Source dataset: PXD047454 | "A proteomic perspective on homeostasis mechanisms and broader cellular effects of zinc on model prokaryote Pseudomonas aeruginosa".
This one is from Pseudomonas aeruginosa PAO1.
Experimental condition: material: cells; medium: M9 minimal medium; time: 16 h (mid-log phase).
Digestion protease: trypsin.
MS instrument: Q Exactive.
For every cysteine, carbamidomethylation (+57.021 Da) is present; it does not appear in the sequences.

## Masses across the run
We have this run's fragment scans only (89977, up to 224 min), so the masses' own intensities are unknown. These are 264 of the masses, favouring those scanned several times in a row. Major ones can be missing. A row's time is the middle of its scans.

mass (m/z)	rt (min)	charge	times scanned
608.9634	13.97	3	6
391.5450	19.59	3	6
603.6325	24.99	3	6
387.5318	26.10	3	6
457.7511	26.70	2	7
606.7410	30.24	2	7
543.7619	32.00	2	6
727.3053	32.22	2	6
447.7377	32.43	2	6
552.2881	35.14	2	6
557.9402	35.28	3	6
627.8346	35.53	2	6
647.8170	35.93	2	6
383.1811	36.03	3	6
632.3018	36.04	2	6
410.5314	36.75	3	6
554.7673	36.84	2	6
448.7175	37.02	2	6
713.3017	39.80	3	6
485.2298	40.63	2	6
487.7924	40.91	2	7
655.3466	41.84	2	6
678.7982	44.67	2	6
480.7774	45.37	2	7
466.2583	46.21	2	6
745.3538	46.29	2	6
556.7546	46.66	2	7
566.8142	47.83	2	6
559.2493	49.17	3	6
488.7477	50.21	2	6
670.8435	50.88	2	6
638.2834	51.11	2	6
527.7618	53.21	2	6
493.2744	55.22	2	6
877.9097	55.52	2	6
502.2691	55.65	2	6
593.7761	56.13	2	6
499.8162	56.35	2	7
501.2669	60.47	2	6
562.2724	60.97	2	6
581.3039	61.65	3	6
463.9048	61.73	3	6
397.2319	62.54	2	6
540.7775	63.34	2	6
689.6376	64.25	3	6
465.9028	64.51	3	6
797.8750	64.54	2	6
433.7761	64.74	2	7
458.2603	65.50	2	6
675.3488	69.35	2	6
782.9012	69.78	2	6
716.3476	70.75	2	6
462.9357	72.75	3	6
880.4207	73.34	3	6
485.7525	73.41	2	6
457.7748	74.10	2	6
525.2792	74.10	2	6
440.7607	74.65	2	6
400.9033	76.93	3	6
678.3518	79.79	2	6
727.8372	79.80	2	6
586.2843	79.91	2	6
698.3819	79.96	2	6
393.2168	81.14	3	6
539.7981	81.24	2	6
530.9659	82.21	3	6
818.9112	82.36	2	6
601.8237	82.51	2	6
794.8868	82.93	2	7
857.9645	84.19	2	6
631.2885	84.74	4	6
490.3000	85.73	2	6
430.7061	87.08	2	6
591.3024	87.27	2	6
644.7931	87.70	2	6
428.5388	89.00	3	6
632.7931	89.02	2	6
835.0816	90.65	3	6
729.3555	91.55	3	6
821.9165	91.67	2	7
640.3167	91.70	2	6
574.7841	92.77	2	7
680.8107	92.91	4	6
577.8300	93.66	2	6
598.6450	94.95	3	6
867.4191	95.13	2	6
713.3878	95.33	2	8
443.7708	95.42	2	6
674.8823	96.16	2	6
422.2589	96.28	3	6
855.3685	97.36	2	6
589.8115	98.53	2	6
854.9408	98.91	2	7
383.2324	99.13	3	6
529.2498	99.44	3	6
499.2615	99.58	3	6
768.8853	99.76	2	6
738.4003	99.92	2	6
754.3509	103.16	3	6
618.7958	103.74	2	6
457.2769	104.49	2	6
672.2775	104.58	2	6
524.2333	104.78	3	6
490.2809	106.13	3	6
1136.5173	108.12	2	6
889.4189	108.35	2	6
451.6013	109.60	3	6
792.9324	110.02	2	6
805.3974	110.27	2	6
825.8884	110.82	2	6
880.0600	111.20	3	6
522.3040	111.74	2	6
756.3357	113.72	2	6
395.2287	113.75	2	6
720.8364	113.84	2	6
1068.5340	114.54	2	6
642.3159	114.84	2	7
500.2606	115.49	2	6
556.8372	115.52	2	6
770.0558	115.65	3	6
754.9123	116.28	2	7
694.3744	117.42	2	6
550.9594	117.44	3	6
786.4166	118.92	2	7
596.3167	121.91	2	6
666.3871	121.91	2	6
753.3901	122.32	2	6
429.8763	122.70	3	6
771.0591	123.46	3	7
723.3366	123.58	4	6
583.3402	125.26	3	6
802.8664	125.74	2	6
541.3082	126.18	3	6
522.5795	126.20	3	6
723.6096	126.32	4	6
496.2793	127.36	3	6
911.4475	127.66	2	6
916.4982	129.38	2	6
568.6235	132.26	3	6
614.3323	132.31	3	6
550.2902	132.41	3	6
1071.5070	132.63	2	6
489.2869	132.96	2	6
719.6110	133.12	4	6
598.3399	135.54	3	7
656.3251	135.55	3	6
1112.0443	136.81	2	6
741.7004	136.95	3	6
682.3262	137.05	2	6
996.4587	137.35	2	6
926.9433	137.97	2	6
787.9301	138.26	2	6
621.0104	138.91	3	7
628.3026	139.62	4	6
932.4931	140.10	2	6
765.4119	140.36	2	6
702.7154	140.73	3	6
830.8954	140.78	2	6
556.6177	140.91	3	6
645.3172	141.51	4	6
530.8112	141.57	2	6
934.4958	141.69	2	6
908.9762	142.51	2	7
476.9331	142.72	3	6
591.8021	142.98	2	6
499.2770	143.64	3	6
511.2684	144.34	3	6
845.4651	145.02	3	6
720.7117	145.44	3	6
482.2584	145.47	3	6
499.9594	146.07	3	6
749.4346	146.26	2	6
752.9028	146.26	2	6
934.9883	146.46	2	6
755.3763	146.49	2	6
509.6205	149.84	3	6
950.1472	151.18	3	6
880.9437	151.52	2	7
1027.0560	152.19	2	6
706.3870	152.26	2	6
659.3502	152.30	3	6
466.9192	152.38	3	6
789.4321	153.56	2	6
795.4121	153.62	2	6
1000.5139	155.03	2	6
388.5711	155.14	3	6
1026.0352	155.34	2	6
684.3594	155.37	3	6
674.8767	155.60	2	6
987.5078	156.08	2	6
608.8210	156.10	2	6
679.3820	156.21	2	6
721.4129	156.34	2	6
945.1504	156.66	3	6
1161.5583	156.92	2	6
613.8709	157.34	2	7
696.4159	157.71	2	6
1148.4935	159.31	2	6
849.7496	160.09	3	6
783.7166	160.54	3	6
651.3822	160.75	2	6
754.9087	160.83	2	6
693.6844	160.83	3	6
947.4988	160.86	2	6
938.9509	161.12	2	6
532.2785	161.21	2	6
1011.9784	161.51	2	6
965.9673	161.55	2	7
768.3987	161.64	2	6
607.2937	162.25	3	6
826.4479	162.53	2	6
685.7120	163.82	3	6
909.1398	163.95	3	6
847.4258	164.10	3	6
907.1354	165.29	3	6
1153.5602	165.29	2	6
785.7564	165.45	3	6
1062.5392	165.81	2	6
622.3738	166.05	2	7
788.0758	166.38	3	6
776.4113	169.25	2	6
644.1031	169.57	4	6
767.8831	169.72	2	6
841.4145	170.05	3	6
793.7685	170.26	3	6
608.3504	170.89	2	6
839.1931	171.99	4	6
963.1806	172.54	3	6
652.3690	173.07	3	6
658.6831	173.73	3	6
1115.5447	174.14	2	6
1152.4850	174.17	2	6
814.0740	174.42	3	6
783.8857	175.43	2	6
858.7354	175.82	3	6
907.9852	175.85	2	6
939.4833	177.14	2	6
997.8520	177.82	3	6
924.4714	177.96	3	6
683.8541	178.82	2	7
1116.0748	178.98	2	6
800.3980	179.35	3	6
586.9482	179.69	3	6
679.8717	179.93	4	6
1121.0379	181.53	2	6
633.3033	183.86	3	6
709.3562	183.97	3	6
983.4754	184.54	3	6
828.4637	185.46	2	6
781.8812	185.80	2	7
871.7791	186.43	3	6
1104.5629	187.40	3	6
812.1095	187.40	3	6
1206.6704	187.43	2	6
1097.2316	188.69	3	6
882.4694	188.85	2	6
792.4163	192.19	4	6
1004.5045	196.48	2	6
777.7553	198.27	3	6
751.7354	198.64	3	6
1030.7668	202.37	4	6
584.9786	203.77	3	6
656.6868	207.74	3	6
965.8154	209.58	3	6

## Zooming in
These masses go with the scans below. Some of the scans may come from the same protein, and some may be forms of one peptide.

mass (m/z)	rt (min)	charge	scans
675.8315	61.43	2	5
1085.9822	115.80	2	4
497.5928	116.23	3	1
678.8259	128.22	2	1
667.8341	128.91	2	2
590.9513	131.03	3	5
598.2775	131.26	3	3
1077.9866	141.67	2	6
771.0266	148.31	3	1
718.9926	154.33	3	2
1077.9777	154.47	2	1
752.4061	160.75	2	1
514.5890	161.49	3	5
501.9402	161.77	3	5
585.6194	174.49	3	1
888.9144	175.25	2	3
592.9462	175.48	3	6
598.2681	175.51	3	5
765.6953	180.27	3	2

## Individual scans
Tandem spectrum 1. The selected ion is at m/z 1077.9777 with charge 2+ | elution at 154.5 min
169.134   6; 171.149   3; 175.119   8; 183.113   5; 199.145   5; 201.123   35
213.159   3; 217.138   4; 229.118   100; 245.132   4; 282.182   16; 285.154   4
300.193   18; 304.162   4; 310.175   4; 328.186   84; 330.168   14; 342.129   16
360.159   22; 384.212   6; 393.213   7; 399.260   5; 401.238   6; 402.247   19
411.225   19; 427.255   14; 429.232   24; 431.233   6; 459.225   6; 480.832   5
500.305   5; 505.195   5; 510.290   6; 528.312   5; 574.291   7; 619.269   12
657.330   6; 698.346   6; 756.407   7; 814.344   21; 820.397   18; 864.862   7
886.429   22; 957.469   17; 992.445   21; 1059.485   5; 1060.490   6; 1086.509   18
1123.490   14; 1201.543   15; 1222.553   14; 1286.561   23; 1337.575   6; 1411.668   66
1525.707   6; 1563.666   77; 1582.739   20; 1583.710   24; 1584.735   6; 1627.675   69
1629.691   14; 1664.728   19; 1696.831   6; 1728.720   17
Peptide: VEVVTPEDYMGDVM[+15.9949]GDLNR
Probability: 90%
From: Elongation factor G 1 (fusA, Q9HWD2) (or a close relative)
Labelled peaks:
VV-CO internal	171.149
y1	175.119
VV internal	199.145
a2	201.123
b2	229.118
a3	300.193
b3-H2O	310.175
b3	328.186
PED internal	342.129
a4	399.260
y3	402.247
b4	427.255
EVVT internal	429.232
a5	500.305
PEDY internal	505.195
b5-H2O	510.290
b5	528.312
y5	574.291
y6-CH4SO	657.330
y14++	814.344
y7	820.397
y15++	864.862
y9	992.445
y10-CH4SO	1059.485
y10-CH4SO iso1	1060.490
y10	1123.490
y11-CH4SO	1222.553
y11	1286.561
y12-CH4SO	1337.575
b14-H2O	1563.666
y14	1627.675
y15-CH4SO	1664.728
y15	1728.720

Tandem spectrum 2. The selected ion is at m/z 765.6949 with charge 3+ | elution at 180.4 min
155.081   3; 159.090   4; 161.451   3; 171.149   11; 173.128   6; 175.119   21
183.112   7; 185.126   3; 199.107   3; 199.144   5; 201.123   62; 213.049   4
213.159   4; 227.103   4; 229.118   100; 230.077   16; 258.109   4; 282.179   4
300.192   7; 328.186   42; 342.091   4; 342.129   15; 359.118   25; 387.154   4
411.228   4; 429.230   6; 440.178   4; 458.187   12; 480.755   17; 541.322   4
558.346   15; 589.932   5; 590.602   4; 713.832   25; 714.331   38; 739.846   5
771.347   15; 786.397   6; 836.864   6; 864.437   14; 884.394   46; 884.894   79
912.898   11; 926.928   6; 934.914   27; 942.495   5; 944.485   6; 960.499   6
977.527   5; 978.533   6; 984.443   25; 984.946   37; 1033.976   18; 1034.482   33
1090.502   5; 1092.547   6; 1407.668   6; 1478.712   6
Against scan 1, the neutral mass is about 140.12 Da heavier. The peaks in common include that scan's b2, b3 and y1. Shifted by that mass, divided by the ion's charge: that scan's y7 to 960.499 (y8 here), y14++ to 884.394 (y15++ here), y15++ to 934.914 (y16++ here).
Peptide: VEVVTPEDYMGDVMGDLNRR
Probability: 90%
From: Elongation factor G 1 (fusA, Q9HWD2) (or a close relative)
Labelled peaks:
VV-CO internal	171.149
y1	175.119
TP internal	199.107
VV internal	199.144
a2	201.123
PE internal	227.103
b2	229.118
a3	300.192
b3	328.186
PED internal	342.129
EVVT internal	429.230
y8++	480.755
y4-NH3	541.322
y4	558.346
y12++	713.832
y12++ iso1	714.331
y13++	771.347
y15++	884.394
y15++ iso1	884.894
y16++	934.914
y8-H2O	942.495
y8	960.499
y17++	984.443
y17++ iso1	984.946
y18++	1033.976
y18++ iso1	1034.482

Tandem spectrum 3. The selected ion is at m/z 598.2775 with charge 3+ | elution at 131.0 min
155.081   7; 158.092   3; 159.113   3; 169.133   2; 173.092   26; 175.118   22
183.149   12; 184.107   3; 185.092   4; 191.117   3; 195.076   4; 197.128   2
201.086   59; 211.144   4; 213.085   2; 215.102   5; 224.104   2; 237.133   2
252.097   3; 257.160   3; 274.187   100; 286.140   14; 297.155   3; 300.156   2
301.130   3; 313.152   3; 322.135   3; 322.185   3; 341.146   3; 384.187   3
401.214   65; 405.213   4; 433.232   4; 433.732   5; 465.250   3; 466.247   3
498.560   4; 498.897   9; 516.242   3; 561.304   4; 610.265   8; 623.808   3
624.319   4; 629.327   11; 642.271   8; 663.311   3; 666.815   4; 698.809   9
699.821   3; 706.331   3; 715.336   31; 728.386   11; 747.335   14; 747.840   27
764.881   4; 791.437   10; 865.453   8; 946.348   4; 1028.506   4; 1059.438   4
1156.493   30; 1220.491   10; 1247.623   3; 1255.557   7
Peptide: AEVPLGEM[+15.9949]FGYATDVR with a sodium ion in place of a proton (+21.982 Da) (unlocalised)
Probability: 40%
Runners-up: none of these - 60%
From: Elongation factor G 1 (fusA, Q9HWD2) (or a close relative), if the peptide is right
Labelled peaks:
y1-NH3	158.092
a2	173.092
y1	175.118
b2	201.086
y2-NH3	257.160
y2	274.187
b3	300.156
LGE[+21.9819] internal	322.135
y13+++	498.560
y5	561.304
y11-CH4SO++	610.265
y11++	642.271
y12-CH4SO++	666.815
y12++	698.809
y13-CH4SO++	715.336
y13++	747.335

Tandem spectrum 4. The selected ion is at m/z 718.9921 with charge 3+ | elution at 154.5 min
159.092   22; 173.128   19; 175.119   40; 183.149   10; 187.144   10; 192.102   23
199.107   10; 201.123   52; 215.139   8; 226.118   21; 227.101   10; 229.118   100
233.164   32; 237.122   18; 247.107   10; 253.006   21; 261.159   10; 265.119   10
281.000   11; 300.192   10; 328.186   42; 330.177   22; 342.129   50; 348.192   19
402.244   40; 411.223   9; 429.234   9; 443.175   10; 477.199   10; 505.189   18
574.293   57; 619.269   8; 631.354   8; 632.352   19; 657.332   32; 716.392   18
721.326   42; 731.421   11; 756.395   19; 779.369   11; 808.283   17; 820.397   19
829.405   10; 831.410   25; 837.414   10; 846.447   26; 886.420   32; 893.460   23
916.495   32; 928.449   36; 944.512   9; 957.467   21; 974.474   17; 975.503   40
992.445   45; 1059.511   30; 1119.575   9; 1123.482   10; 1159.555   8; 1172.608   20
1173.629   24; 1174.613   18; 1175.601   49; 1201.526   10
Same neutral mass as scan 1, in a different charge state and at about the same time. Recurring here: that scan's b2, b3, y1, y3, y5, y7, y9 and y10.
Peptide: VEVVTPEDYMGDVM[+15.9949]GDLNR
Probability: 98%
From: Elongation factor G 1 (fusA, Q9HWD2) (or a close relative)
Labelled peaks:
y1	175.119
a2	201.123
b2	229.118
a3	300.192
b3	328.186
PED internal	342.129
y3	402.244
EVVT internal	429.234
TPED internal	443.175
PEDY internal	505.189
y5	574.293
y6-CH4SO	657.332
y6	721.326
y7-CH4SO	756.395
y7	820.397
y9-CH4SO	928.449
y9	992.445
y10	1123.482
Probable second peptide in the scan: IMDVLGNPIDEAGPIGEEER (3+), giving y5 619.269, y7 829.405, y8 886.420, y9 957.467, y11 1201.526

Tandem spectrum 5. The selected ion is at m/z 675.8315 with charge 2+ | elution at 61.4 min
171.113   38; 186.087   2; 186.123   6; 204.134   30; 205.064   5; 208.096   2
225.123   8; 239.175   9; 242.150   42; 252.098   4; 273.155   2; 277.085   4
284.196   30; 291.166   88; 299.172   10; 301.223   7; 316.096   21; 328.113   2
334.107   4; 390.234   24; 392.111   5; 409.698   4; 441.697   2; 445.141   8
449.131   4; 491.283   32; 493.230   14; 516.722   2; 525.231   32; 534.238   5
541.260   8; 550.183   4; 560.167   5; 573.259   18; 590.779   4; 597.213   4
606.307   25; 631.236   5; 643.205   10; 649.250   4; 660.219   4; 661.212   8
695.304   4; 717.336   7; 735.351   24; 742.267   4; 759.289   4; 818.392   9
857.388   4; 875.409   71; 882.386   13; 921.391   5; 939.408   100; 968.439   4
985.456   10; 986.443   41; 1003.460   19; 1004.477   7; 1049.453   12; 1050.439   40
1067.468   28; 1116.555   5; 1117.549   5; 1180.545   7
Peptide: GLIQGM[+15.9949]EDTVSGK
Probability: 99%
From: Elongation factor G 1 (fusA, Q9HWD2)
Labelled peaks:
b2	171.113
QG internal	186.087
y2-H2O	186.123
y2	204.134
GM[+15.9949] internal	205.064
IQ internal	242.150
y3-H2O	273.155
M[+15.9949]E internal	277.085
b3	284.196
y3	291.166
IQG internal	299.172
GM[+15.9949]E-H2O internal	316.096
GM[+15.9949]E internal	334.107
y4	390.234
M[+15.9949]ED internal	392.111
y8-CH4SO++	409.698
y8++	441.697
GM[+15.9949]ED internal	449.131
y5	491.283
y10-H2O++	525.231
y10++	534.238
y11++	590.779
y6	606.307
y7-H2O	717.336
y7	735.351
y8-CH4SO	818.392
y9-CH4SO	875.409
y8	882.386
y9-H2O	921.391
y9	939.408
y10-H2O	1049.453
y10-NH3	1050.439
y10	1067.468
y11-CH4SO	1116.555
y11-CH4SO iso1	1117.549
y11	1180.545

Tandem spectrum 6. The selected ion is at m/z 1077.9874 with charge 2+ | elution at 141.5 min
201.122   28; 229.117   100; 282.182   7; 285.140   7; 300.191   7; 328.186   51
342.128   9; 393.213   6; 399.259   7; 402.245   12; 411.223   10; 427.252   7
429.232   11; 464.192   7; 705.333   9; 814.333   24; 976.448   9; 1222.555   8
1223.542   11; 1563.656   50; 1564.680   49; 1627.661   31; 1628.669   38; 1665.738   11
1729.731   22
Same neutral mass as scan 4, in a different charge state, but 13 min earlier. A modification may sit on another residue here, which would move the fragments between the two sites. The peaks in common include that scan's b2, b3 and y3.
Peptide: VEVVTPEDYM[+15.9949]GDVMGDLNR
Probability: 90%
From: Elongation factor G 1 (fusA, Q9HWD2) (or a close relative)
Labelled peaks:
a2	201.122
b2	229.117
a3	300.191
b3	328.186
PED internal	342.128
a4	399.259
y3	402.245
b4	427.252
EVVT internal	429.232
y6	705.333
y14++	814.333
y9	976.448
y11-CH4SO	1222.555
b14-H2O	1563.656
y14	1627.661
y14 iso1	1628.669

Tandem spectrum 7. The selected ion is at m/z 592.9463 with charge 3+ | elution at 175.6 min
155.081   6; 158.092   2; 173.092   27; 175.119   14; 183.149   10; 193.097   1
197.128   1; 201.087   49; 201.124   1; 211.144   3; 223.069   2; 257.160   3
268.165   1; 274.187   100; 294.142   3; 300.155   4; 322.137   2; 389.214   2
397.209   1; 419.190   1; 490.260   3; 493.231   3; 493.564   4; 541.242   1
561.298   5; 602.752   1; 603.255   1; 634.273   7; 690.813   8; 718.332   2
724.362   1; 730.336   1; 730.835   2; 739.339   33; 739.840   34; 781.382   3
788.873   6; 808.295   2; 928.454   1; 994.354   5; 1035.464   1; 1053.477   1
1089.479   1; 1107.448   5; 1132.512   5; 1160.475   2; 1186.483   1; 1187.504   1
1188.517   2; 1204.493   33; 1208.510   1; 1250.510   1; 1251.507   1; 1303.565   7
Peptide: AEVPLGEMFGYATDVR, carrying a sodium ion in place of a proton (+21.982 Da) at an undetermined site
Probability: 90%
From: Elongation factor G 1 (fusA, Q9HWD2) (or a close relative)
Labelled peaks:
y1-NH3	158.092
a2	173.092
y1	175.119
PL-CO internal	183.149
VP internal	197.128
b2	201.087
PL internal	211.144
y2-NH3	257.160
PLG internal	268.165
y2	274.187
b3	300.155
LGE[+21.9819] internal	322.137
y3	389.214
b4	397.209
PLGE[+21.9819] internal	419.190
y4	490.260
y13+++	493.231
y13+++ iso1	493.564
y5	561.298
y11++	634.273
y12++	690.813
b7	718.332
y6	724.362
y13-H2O++	730.336
y13-H2O++ iso1	730.835
y13++	739.339
y13++ iso1	739.840
y7	781.382
y14++	788.873
y8	928.454
b10-H2O	1035.464
b10	1053.477
y11-NH3	1250.510
y11-NH3 iso1	1251.507

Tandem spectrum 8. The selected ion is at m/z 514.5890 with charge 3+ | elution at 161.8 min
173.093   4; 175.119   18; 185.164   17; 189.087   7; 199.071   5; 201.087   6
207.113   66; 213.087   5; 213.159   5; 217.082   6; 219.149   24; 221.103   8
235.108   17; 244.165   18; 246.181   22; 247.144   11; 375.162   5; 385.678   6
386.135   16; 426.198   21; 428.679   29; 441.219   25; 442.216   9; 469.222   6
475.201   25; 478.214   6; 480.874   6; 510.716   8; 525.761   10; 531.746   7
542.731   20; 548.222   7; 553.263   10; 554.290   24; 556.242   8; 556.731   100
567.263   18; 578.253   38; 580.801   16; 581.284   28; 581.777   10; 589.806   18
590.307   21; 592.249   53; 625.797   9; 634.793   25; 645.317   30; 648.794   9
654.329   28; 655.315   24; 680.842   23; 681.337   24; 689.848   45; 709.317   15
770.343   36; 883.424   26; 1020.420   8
Peptide: YAEAPSNIVEALVK and a calcium ion in place of two protons (+37.947 Da), position not fixed by the fragments
Probability: 40%
Runners-up: none of these - 60%
From: Elongation factor G 1 (fusA, Q9HWD2), if the peptide is right
Labelled peaks:
a2	207.113
b2	235.108
y2	246.181
y10++	554.290
y11-H2O++	580.801
y11++	589.806
y11++ iso1	590.307
y12++	654.329
y13-H2O++	680.842
y13-NH3++	681.337
y13++	689.848

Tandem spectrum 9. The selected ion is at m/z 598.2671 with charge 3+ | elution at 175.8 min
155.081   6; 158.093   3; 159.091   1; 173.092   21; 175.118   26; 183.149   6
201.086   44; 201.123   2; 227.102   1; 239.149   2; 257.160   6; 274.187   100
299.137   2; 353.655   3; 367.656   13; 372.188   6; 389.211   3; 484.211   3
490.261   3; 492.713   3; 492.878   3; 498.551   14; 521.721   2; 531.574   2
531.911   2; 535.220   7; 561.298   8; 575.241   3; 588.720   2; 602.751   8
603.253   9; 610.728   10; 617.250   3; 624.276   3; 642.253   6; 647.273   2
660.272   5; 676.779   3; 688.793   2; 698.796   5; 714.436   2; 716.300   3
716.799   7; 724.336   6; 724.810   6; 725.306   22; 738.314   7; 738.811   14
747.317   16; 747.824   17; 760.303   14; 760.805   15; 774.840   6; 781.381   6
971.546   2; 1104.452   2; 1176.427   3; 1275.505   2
Against scan 7, the neutral mass is about 15.96 Da heavier. The peaks in common include scan 7's b2, y1, y2, y3, y4, y5 and y7. Moved by the same mass, divided by the ion's charge: that scan's y11++ to 642.253, y12++ to 698.796, y13++ to 747.317, y13+++ to 498.551.
Peptide: AEVPLGEMFGYATDVR, carrying a calcium ion in place of two protons (+37.947 Da) at an undetermined site
Probability: 90%
From: Elongation factor G 1 (fusA, Q9HWD2) (or a close relative)
Labelled peaks:
y1-NH3	158.093
a2	173.092
y1	175.118
b2	201.086
y2-NH3	257.160
y2	274.187
y3-NH3	372.188
y3	389.211
y4	490.261
y13+++	498.551
y14+++	531.574
y14+++ iso1	531.911
y5	561.298
y11++	642.253
y12++	698.796
y13-H2O++	738.314
y13-NH3++	738.811
y13++	747.317
y13++ iso1	747.824
y7	781.381

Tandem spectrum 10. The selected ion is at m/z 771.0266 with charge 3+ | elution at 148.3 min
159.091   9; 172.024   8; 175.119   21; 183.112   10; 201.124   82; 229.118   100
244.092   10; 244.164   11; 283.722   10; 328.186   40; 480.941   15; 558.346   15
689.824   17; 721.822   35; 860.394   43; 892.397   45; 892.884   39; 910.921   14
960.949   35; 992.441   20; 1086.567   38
Peptide: VEVVTPEDYM[+15.9949]GDVMGDLNRR
Probability: 45%
Runners-up: VEVVTPEDYMGDVM[+15.9949]GDLNRR - 45%
The doubt is over which residue is modified.
From: Elongation factor G 1 (fusA, Q9HWD2) (or a close relative)
Labelled peaks, taking the likeliest candidate:
y1	175.119
a2	201.124
b2	229.118
b3	328.186
y4	558.346
y12++	721.822
y15-CH4SO++	860.394
y15++	892.397
y17++	992.441

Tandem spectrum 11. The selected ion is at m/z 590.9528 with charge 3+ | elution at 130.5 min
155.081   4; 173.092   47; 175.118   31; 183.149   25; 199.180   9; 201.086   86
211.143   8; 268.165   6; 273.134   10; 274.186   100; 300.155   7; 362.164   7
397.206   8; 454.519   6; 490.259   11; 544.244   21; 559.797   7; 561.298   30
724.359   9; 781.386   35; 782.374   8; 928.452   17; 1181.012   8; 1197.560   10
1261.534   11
Compared with scan 7, the neutral mass is about 5.98 Da lighter. Recurring here: that scan's b4, y1, y2, y4, y5, y6, y7 and y8.
Peptide: AEVPLGEM[+15.9949]FGYATDVR
Probability: 99%
From: Elongation factor G 1 (fusA, Q9HWD2) (or a close relative)
Labelled peaks:
a2	173.092
y1	175.118
PL-CO internal	183.149
b2	201.086
PL internal	211.143
PLG internal	268.165
y2	274.186
b3	300.155
b4	397.206
y4	490.259
PLGEM[+15.9949] internal	544.244
y5	561.298
y6	724.359
y7	781.386
y8	928.452
y11	1261.534

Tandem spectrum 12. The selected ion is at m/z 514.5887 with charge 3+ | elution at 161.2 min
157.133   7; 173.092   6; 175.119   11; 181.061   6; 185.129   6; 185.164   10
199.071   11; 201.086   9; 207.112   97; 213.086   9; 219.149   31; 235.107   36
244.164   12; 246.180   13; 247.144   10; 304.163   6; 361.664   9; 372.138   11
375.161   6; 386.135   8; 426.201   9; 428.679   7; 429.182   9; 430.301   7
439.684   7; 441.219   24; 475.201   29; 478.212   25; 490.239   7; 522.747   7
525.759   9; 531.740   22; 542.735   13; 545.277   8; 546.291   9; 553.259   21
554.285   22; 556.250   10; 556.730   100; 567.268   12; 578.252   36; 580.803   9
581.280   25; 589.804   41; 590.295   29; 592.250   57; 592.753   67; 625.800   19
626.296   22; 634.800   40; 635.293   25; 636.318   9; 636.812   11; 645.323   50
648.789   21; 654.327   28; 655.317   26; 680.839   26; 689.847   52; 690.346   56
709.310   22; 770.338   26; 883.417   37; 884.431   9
Peptide: YAEAPSNIVEALVK with a calcium ion in place of two protons (+37.947 Da); the site is not settled
Probability: 40%
Runners-up: none of these - 60%
From: Elongation factor G 1 (fusA, Q9HWD2), if the peptide is right
Labelled peaks:
a2	207.112
b2	235.107
y2	246.180
y4	430.301
y10-H2O++	545.277
y10++	554.285
y11-H2O++	580.803
y11++	589.804
y12-H2O++	645.323
y12++	654.327
y13-H2O++	680.839
y13++	689.847
y13++ iso1	690.346

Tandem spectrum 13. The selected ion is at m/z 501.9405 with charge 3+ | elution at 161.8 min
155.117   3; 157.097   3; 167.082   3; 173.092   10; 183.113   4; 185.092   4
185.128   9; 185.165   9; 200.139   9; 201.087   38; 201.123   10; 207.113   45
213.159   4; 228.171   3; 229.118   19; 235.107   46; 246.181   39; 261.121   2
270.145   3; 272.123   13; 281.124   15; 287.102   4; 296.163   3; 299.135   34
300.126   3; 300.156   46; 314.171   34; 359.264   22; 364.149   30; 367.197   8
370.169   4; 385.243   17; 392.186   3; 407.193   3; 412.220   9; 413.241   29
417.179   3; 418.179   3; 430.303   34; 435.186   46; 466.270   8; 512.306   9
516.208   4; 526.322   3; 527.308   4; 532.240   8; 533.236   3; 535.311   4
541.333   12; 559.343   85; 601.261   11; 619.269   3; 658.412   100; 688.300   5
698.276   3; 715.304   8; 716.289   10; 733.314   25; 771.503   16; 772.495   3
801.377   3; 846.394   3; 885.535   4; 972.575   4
Peptide: YAEAPSNIVEALVK
Probability: 99%
From: Elongation factor G 1 (fusA, Q9HWD2)
Labelled peaks:
PS-CO internal	157.097
PS-H2O internal	167.082
AE-CO internal	173.092
PS internal	185.092
AL internal	185.128
IV-CO internal	185.165
AE internal	201.087
VE-CO internal	201.123
a2	207.113
IV internal	213.159
y2-H2O	228.171
VE internal	229.118
b2	235.107
y2	246.181
AEA internal	272.123
PSN-H2O internal	281.124
PSN internal	299.135
VEA internal	300.156
EAL internal	314.171
y3	359.264
b3	364.149
APSN internal	370.169
a4	407.193
PSNI internal	412.220
IVEA internal	413.241
b4-H2O	417.179
y4	430.303
b4	435.186
b5	532.240
y10++	535.311
y5-H2O	541.333
y5	559.343
b6-H2O	601.261
b6	619.269
y6	658.412
b7-H2O	715.304
b7-NH3	716.289
b7	733.314
y7	771.503
b8	846.394
y8	885.535
y9	972.575

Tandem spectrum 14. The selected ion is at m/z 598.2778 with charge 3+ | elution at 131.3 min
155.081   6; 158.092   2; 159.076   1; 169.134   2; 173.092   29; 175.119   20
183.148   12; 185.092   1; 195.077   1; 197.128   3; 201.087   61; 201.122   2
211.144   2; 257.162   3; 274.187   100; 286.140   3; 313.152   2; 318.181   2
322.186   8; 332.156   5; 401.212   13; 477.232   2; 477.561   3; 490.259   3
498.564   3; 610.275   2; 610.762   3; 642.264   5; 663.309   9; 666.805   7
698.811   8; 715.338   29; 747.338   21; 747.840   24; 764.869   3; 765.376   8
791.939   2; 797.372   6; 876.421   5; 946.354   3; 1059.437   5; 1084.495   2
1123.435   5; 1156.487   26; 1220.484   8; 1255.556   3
Peptide: AEVPLGEM[+15.9949]FGYATDVR, carrying a sodium ion in place of a proton (+21.982 Da) at an undetermined site
Probability: 40%
Runners-up: none of these - 60%
From: Elongation factor G 1 (fusA, Q9HWD2) (or a close relative), if the peptide is right
Labelled peaks:
y1-NH3	158.092
VP-CO internal	169.134
a2	173.092
y1	175.119
PL-CO internal	183.148
VP internal	197.128
b2	201.087
PL internal	211.144
y2-NH3	257.162
y2	274.187
y4	490.259
y13+++	498.564
y11++	642.264
y12++	698.811
y13-CH4SO++	715.338
y13++	747.338
y13++ iso1	747.840

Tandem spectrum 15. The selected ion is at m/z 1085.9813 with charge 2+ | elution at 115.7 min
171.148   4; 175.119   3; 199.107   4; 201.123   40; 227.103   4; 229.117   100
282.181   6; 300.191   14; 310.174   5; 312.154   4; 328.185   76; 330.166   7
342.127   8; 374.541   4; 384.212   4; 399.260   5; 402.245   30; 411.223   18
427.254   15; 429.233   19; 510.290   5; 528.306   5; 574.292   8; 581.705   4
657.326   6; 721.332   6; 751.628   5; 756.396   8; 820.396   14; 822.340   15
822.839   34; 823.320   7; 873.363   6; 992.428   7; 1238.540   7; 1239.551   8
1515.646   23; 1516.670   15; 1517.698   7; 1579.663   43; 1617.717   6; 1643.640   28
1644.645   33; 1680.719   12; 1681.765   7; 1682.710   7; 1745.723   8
Against scan 6, this peptide measures about 15.99 Da heavier. Shared peaks include scan 6's b2, b3, b4 and y3. Moved by the same mass, divided by the ion's charge: scan 6's y6 to 721.332, y9 to 992.428, y14 to 1643.640, y14++ to 822.340.
Peptide: VEVVTPEDYM[+15.9949]GDVM[+15.9949]GDLNR
Probability: 99%
From: Elongation factor G 1 (fusA, Q9HWD2) (or a close relative)
Labelled peaks:
y1	175.119
TP internal	199.107
a2	201.123
PE internal	227.103
b2	229.117
a3	300.191
b3-H2O	310.174
b3	328.185
PED internal	342.127
a4	399.260
y3	402.245
b4	427.254
EVVT internal	429.233
b5-H2O	510.290
b5	528.306
y5	574.292
y6-CH4SO	657.326
y6	721.332
y7-CH4SO	756.396
y7	820.396
y14++	822.340
y9	992.428
y11-CH4SO	1238.540
y11-CH4SO iso1	1239.551
b14-H2O	1579.663
y14	1643.640
y14 iso1	1644.645
y15-CH4SO	1680.719

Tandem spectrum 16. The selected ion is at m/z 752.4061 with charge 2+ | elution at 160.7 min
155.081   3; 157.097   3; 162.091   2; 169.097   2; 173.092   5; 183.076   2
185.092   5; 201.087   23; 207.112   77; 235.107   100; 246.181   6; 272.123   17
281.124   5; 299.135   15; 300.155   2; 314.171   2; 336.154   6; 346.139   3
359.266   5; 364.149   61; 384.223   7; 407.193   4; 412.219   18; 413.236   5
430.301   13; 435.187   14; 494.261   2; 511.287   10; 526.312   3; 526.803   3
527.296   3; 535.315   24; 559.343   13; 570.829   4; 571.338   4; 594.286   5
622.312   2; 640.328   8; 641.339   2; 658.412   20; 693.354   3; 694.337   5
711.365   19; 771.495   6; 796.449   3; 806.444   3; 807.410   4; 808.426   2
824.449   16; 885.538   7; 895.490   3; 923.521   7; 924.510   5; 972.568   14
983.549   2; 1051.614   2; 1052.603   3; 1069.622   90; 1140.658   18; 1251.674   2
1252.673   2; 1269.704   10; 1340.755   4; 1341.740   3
Same neutral mass as scan 13, at another charge. The peaks in common include scan 13's y3, y4, y5, y6, y7, y8, y9 and y10++.
Peptide: YAEAPSNIVEALVK
Probability: 99%
From: Elongation factor G 1 (fusA, Q9HWD2)
Labelled peaks:
PS-CO internal	157.097
AP internal	169.097
AE-CO internal	173.092
AE-H2O internal	183.076
PS internal	185.092
AE internal	201.087
a2	207.112
b2	235.107
y2	246.181
AEA internal	272.123
PSN-H2O internal	281.124
PSN internal	299.135
VEA internal	300.155
EAL internal	314.171
a3	336.154
b3-H2O	346.139
y3	359.266
b3	364.149
a4	407.193
PSNI internal	412.219
IVEA internal	413.236
y4	430.301
b4	435.187
PSNIV internal	511.287
y10-H2O++	526.312
y10-NH3++	526.803
y10++	535.315
y5	559.343
y11++	570.829
PSNIVE internal	640.328
y6	658.412
y7	771.495
y8	885.538
y9	972.568
y10-H2O	1051.614
y10-NH3	1052.603
y10	1069.622
y11	1140.658
y12-NH3	1252.673
y12	1269.704

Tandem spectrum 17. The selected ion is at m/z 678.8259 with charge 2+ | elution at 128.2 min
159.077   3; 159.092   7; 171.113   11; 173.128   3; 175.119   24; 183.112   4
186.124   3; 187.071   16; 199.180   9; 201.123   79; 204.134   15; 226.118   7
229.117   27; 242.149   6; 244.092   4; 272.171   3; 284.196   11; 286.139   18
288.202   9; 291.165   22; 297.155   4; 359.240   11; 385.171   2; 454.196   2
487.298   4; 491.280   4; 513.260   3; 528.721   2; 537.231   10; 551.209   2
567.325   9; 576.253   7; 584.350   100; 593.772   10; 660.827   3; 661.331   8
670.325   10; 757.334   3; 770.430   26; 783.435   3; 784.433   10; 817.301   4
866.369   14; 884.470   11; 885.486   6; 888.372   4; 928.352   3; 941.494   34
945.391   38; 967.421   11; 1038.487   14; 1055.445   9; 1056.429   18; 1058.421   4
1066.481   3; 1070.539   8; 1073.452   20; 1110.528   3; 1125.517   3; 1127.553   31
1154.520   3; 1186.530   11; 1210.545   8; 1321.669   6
Compared with scan 5, the neutral mass is about 5.99 Da heavier. Shared peaks include scan 5's b2, b3, y2, y3 and y5. Shifted by that mass, divided by the ion's charge: that scan's y8 to 888.372, y9 to 945.391, y10 to 1073.452, y10++ to 537.231, y11 to 1186.530.
Peptide: GLIQGMEDTVSGK, carrying a sodium ion in place of a proton (+21.982 Da) at an undetermined site
Probability: 90%
From: Elongation factor G 1 (fusA, Q9HWD2)
Labelled peaks:
b2	171.113
y2-H2O	186.124
y2	204.134
b3	284.196
y3	291.165
y5	491.280
y10-NH3++	528.721
y10++	537.231
y11++	593.772
y7	757.334
b8	866.369
y8	888.372
y9	945.391
b9	967.421
a10	1038.487
y10-H2O	1055.445
y10-NH3	1056.429
b10	1066.481
y10	1073.452
y11	1186.530
b12	1210.545

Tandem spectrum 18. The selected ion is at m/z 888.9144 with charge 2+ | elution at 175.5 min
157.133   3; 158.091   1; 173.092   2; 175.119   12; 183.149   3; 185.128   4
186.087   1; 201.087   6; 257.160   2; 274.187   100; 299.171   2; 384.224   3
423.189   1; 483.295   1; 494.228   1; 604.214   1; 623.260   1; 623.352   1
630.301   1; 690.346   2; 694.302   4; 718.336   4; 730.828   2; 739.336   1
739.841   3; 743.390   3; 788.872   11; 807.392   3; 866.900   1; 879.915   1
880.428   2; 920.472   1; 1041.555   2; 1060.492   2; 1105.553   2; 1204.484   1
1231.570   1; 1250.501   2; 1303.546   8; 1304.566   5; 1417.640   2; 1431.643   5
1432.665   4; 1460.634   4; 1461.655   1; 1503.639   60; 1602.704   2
Peptide: AEVPLGEMFGYATDVR plus a sodium ion in place of a proton (+21.982 Da), site not determined
Probability: 30%
Runners-up: none of these - 70%
From: Elongation factor G 1 (fusA, Q9HWD2) (or a close relative), if the peptide is right
Labelled peaks:
y1-NH3	158.091
a2	173.092
y1	175.119
b2	201.087
y2-NH3	257.160
y2	274.187
a7	690.346
b7	718.336
y13-NH3++	730.828
y13++	739.336
y14++	788.872
prec-H2O++	879.915
y11-NH3	1250.501
y13-NH3	1460.634
b14	1503.639
b15	1602.704

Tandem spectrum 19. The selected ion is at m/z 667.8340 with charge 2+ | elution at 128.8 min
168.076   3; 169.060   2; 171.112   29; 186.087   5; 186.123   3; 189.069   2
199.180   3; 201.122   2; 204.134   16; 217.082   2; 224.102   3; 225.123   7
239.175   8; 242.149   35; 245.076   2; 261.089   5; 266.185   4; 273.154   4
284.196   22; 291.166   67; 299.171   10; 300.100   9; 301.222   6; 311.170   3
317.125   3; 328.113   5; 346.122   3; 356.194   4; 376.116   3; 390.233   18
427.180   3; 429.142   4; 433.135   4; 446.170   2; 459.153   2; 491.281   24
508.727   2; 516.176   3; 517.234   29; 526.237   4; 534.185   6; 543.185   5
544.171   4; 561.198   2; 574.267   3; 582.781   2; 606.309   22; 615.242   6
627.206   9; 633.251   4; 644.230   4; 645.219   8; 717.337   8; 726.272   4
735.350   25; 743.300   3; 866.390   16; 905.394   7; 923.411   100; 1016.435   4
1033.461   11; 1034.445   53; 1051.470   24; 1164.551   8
Compared with scan 5, this peptide measures about 16.00 Da lighter. Recurring here: that scan's b2, b3, y2, y3, y4, y5, y6 and y7. Moved by the same mass, divided by the ion's charge: scan 5's y8 to 866.390, y9 to 923.411, y10 to 1051.470, y10++ to 526.237, y11 to 1164.551.
Peptide: GLIQGMEDTVSGK
Probability: 99%
From: Elongation factor G 1 (fusA, Q9HWD2)
Labelled peaks:
b2	171.112
QG internal	186.087
y2-H2O	186.123
GM internal	189.069
TV internal	201.122
y2	204.134
DT internal	217.082
IQ internal	242.149
ED internal	245.076
ME internal	261.089
b3-H2O	266.185
y3-H2O	273.154
b3	284.196
y3	291.166
IQG internal	299.171
QGM internal	317.125
EDT-H2O internal	328.113
EDT internal	346.122
MED internal	376.116
y4	390.233
GMED internal	433.135
QGME internal	446.170
y5	491.281
y10-H2O++	517.234
y10++	526.237
y11-NH3++	574.267
y11++	582.781
y6	606.309
y7-H2O	717.337
y7	735.350
y8	866.390
y9-H2O	905.394
y9	923.411
y10-H2O	1033.461
y10-NH3	1034.445
y10	1051.470
y11	1164.551

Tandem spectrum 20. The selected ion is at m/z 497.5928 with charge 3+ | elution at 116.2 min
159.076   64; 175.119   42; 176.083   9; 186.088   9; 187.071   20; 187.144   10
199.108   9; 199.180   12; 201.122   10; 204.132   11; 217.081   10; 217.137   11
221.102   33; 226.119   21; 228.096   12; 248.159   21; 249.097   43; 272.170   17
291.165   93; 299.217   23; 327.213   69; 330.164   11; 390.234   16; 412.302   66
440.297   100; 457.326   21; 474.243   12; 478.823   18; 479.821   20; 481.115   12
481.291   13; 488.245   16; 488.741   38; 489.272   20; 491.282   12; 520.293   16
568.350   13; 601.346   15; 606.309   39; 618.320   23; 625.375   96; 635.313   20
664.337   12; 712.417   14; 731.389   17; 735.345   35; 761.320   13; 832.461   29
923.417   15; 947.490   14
Relative to scan 19, the neutral mass is about 156.10 Da heavier. Recurring here: scan 19's y2, y3, y4, y5, y6, y7 and y9. Shifted by that mass: scan 19's b2 to 327.213 (b3 here), b3 to 440.297 (b4 here).
Peptide: RGLIQGMEDTVSGK
Probability: 99%
From: Elongation factor G 1 (fusA, Q9HWD2)
Labelled peaks:
QG internal	186.088
TV internal	201.122
y2	204.132
DT internal	217.081
y3	291.165
a3	299.217
b3	327.213
y4	390.234
a4	412.302
b4	440.297
y5	491.282
b5	568.350
y6	606.309
b6	625.375
b12-H2O++	635.313
y7	735.345
y9	923.417

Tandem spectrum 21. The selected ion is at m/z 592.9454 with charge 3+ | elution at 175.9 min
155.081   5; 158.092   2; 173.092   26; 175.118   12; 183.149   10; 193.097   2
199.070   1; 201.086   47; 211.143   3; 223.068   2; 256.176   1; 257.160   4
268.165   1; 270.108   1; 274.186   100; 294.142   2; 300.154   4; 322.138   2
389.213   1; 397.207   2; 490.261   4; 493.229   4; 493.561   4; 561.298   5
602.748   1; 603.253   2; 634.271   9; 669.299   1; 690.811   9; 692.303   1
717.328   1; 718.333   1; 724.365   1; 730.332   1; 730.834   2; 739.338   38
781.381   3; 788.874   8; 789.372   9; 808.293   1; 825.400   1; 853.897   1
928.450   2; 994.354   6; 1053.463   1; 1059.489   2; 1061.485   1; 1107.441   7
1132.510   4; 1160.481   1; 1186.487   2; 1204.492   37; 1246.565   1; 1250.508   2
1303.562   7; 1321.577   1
Same precursor as scan 7 and at about the same time. The peaks in common include scan 7's y6, y7, y8, y11++, y12++, y13++, y13+++ and y14++.
Peptide: AEVPLGEMFGYATDVR, carrying a sodium ion in place of a proton (+21.982 Da) at an undetermined site
Probability: 90%
From: Elongation factor G 1 (fusA, Q9HWD2) (or a close relative)
Labelled peaks:
y1-NH3	158.092
a2	173.092
y1	175.118
PL-CO internal	183.149
b2	201.086
PL internal	211.143
y2-H2O	256.176
y2-NH3	257.160
PLG internal	268.165
y2	274.186
b3	300.154
LGE[+21.9819] internal	322.138
y3	389.213
b4	397.207
y4	490.261
y13+++	493.229
y13+++ iso1	493.561
y5	561.298
y11++	634.271
y12++	690.811
b7	718.333
y6	724.365
y13-H2O++	730.332
y13-H2O++ iso1	730.834
y13++	739.338
y7	781.381
y14++	788.874
y14++ iso1	789.372
y8	928.450
b10	1053.463
y9	1059.489
y11-NH3	1250.508

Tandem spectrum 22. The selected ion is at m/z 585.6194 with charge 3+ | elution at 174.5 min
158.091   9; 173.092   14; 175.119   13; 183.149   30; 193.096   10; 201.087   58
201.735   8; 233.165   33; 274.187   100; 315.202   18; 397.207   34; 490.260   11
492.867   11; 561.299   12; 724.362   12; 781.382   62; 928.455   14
Relative to scan 11, this peptide measures about 16.00 Da lighter. Shared peaks include that scan's b4, y1, y2, y4, y5, y6, y7 and y8.
Peptide: AEVPLGEMFGYATDVR
Probability: 99%
From: Elongation factor G 1 (fusA, Q9HWD2) (or a close relative)
Labelled peaks:
y1-NH3	158.091
a2	173.092
y1	175.119
b2	201.087
y2	274.187
b4	397.207
y4	490.260
y5	561.299
y6	724.362
y7	781.382
y8	928.455

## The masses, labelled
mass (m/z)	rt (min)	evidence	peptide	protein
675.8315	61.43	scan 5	GLIQGM[+15.9949]EDTVSGK	fusA
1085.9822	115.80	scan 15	VEVVTPEDYM[+15.9949]GDVM[+15.9949]GDLNR	fusA (or a close relative)
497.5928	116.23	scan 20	RGLIQGMEDTVSGK	fusA
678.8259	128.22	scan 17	GLIQGMEDTVSGK + a sodium ion in place of a proton (+21.982 Da) (site open)	fusA
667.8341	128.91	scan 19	GLIQGMEDTVSGK	fusA
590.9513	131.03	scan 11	AEVPLGEM[+15.9949]FGYATDVR	fusA (or a close relative)
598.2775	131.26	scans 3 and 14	AEVPLGEM[+15.9949]FGYATDVR and a sodium ion in place of a proton (+21.982 Da), position not fixed by the fragments (only a guess)	fusA (or a close relative), if the peptide is right
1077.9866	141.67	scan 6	VEVVTPEDYM[+15.9949]GDVMGDLNR	fusA (or a close relative)
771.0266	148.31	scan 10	VEVVTPEDYM[+15.9949]GDVMGDLNRR (site uncertain)	fusA (or a close relative)
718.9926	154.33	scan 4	VEVVTPEDYMGDVM[+15.9949]GDLNR	fusA (or a close relative)
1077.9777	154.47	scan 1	VEVVTPEDYMGDVM[+15.9949]GDLNR	fusA (or a close relative)
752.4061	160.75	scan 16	YAEAPSNIVEALVK	fusA
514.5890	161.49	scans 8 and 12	YAEAPSNIVEALVK plus a calcium ion in place of two protons (+37.947 Da), site not determined (only a guess)	fusA, if the peptide is right
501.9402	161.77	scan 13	YAEAPSNIVEALVK	fusA
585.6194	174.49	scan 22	AEVPLGEMFGYATDVR	fusA (or a close relative)
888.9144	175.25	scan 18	AEVPLGEMFGYATDVR plus a sodium ion in place of a proton (+21.982 Da), site not determined (only a guess)	fusA (or a close relative), if the peptide is right
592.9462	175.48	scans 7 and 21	AEVPLGEMFGYATDVR plus a sodium ion in place of a proton (+21.982 Da), site not determined	fusA (or a close relative)
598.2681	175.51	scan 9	AEVPLGEMFGYATDVR with a calcium ion in place of two protons (+37.947 Da) (unlocalised)	fusA (or a close relative)
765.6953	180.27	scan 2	VEVVTPEDYMGDVMGDLNRR	fusA (or a close relative)

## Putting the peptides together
- Scans 1, 2, 4, 5, 6, 7, 9, 10, 11, 13, 15, 16, 17, 19, 20, 21 and 22: 6 peptides of Elongation factor G 1 (fusA, Q9HWD2). These scans cover residues 622-655, 659-674 and 690-703 of its 706 residues. 3 of the peptides could also come from a close relative. Scans 3, 8, 12, 14 and 18 may belong here too.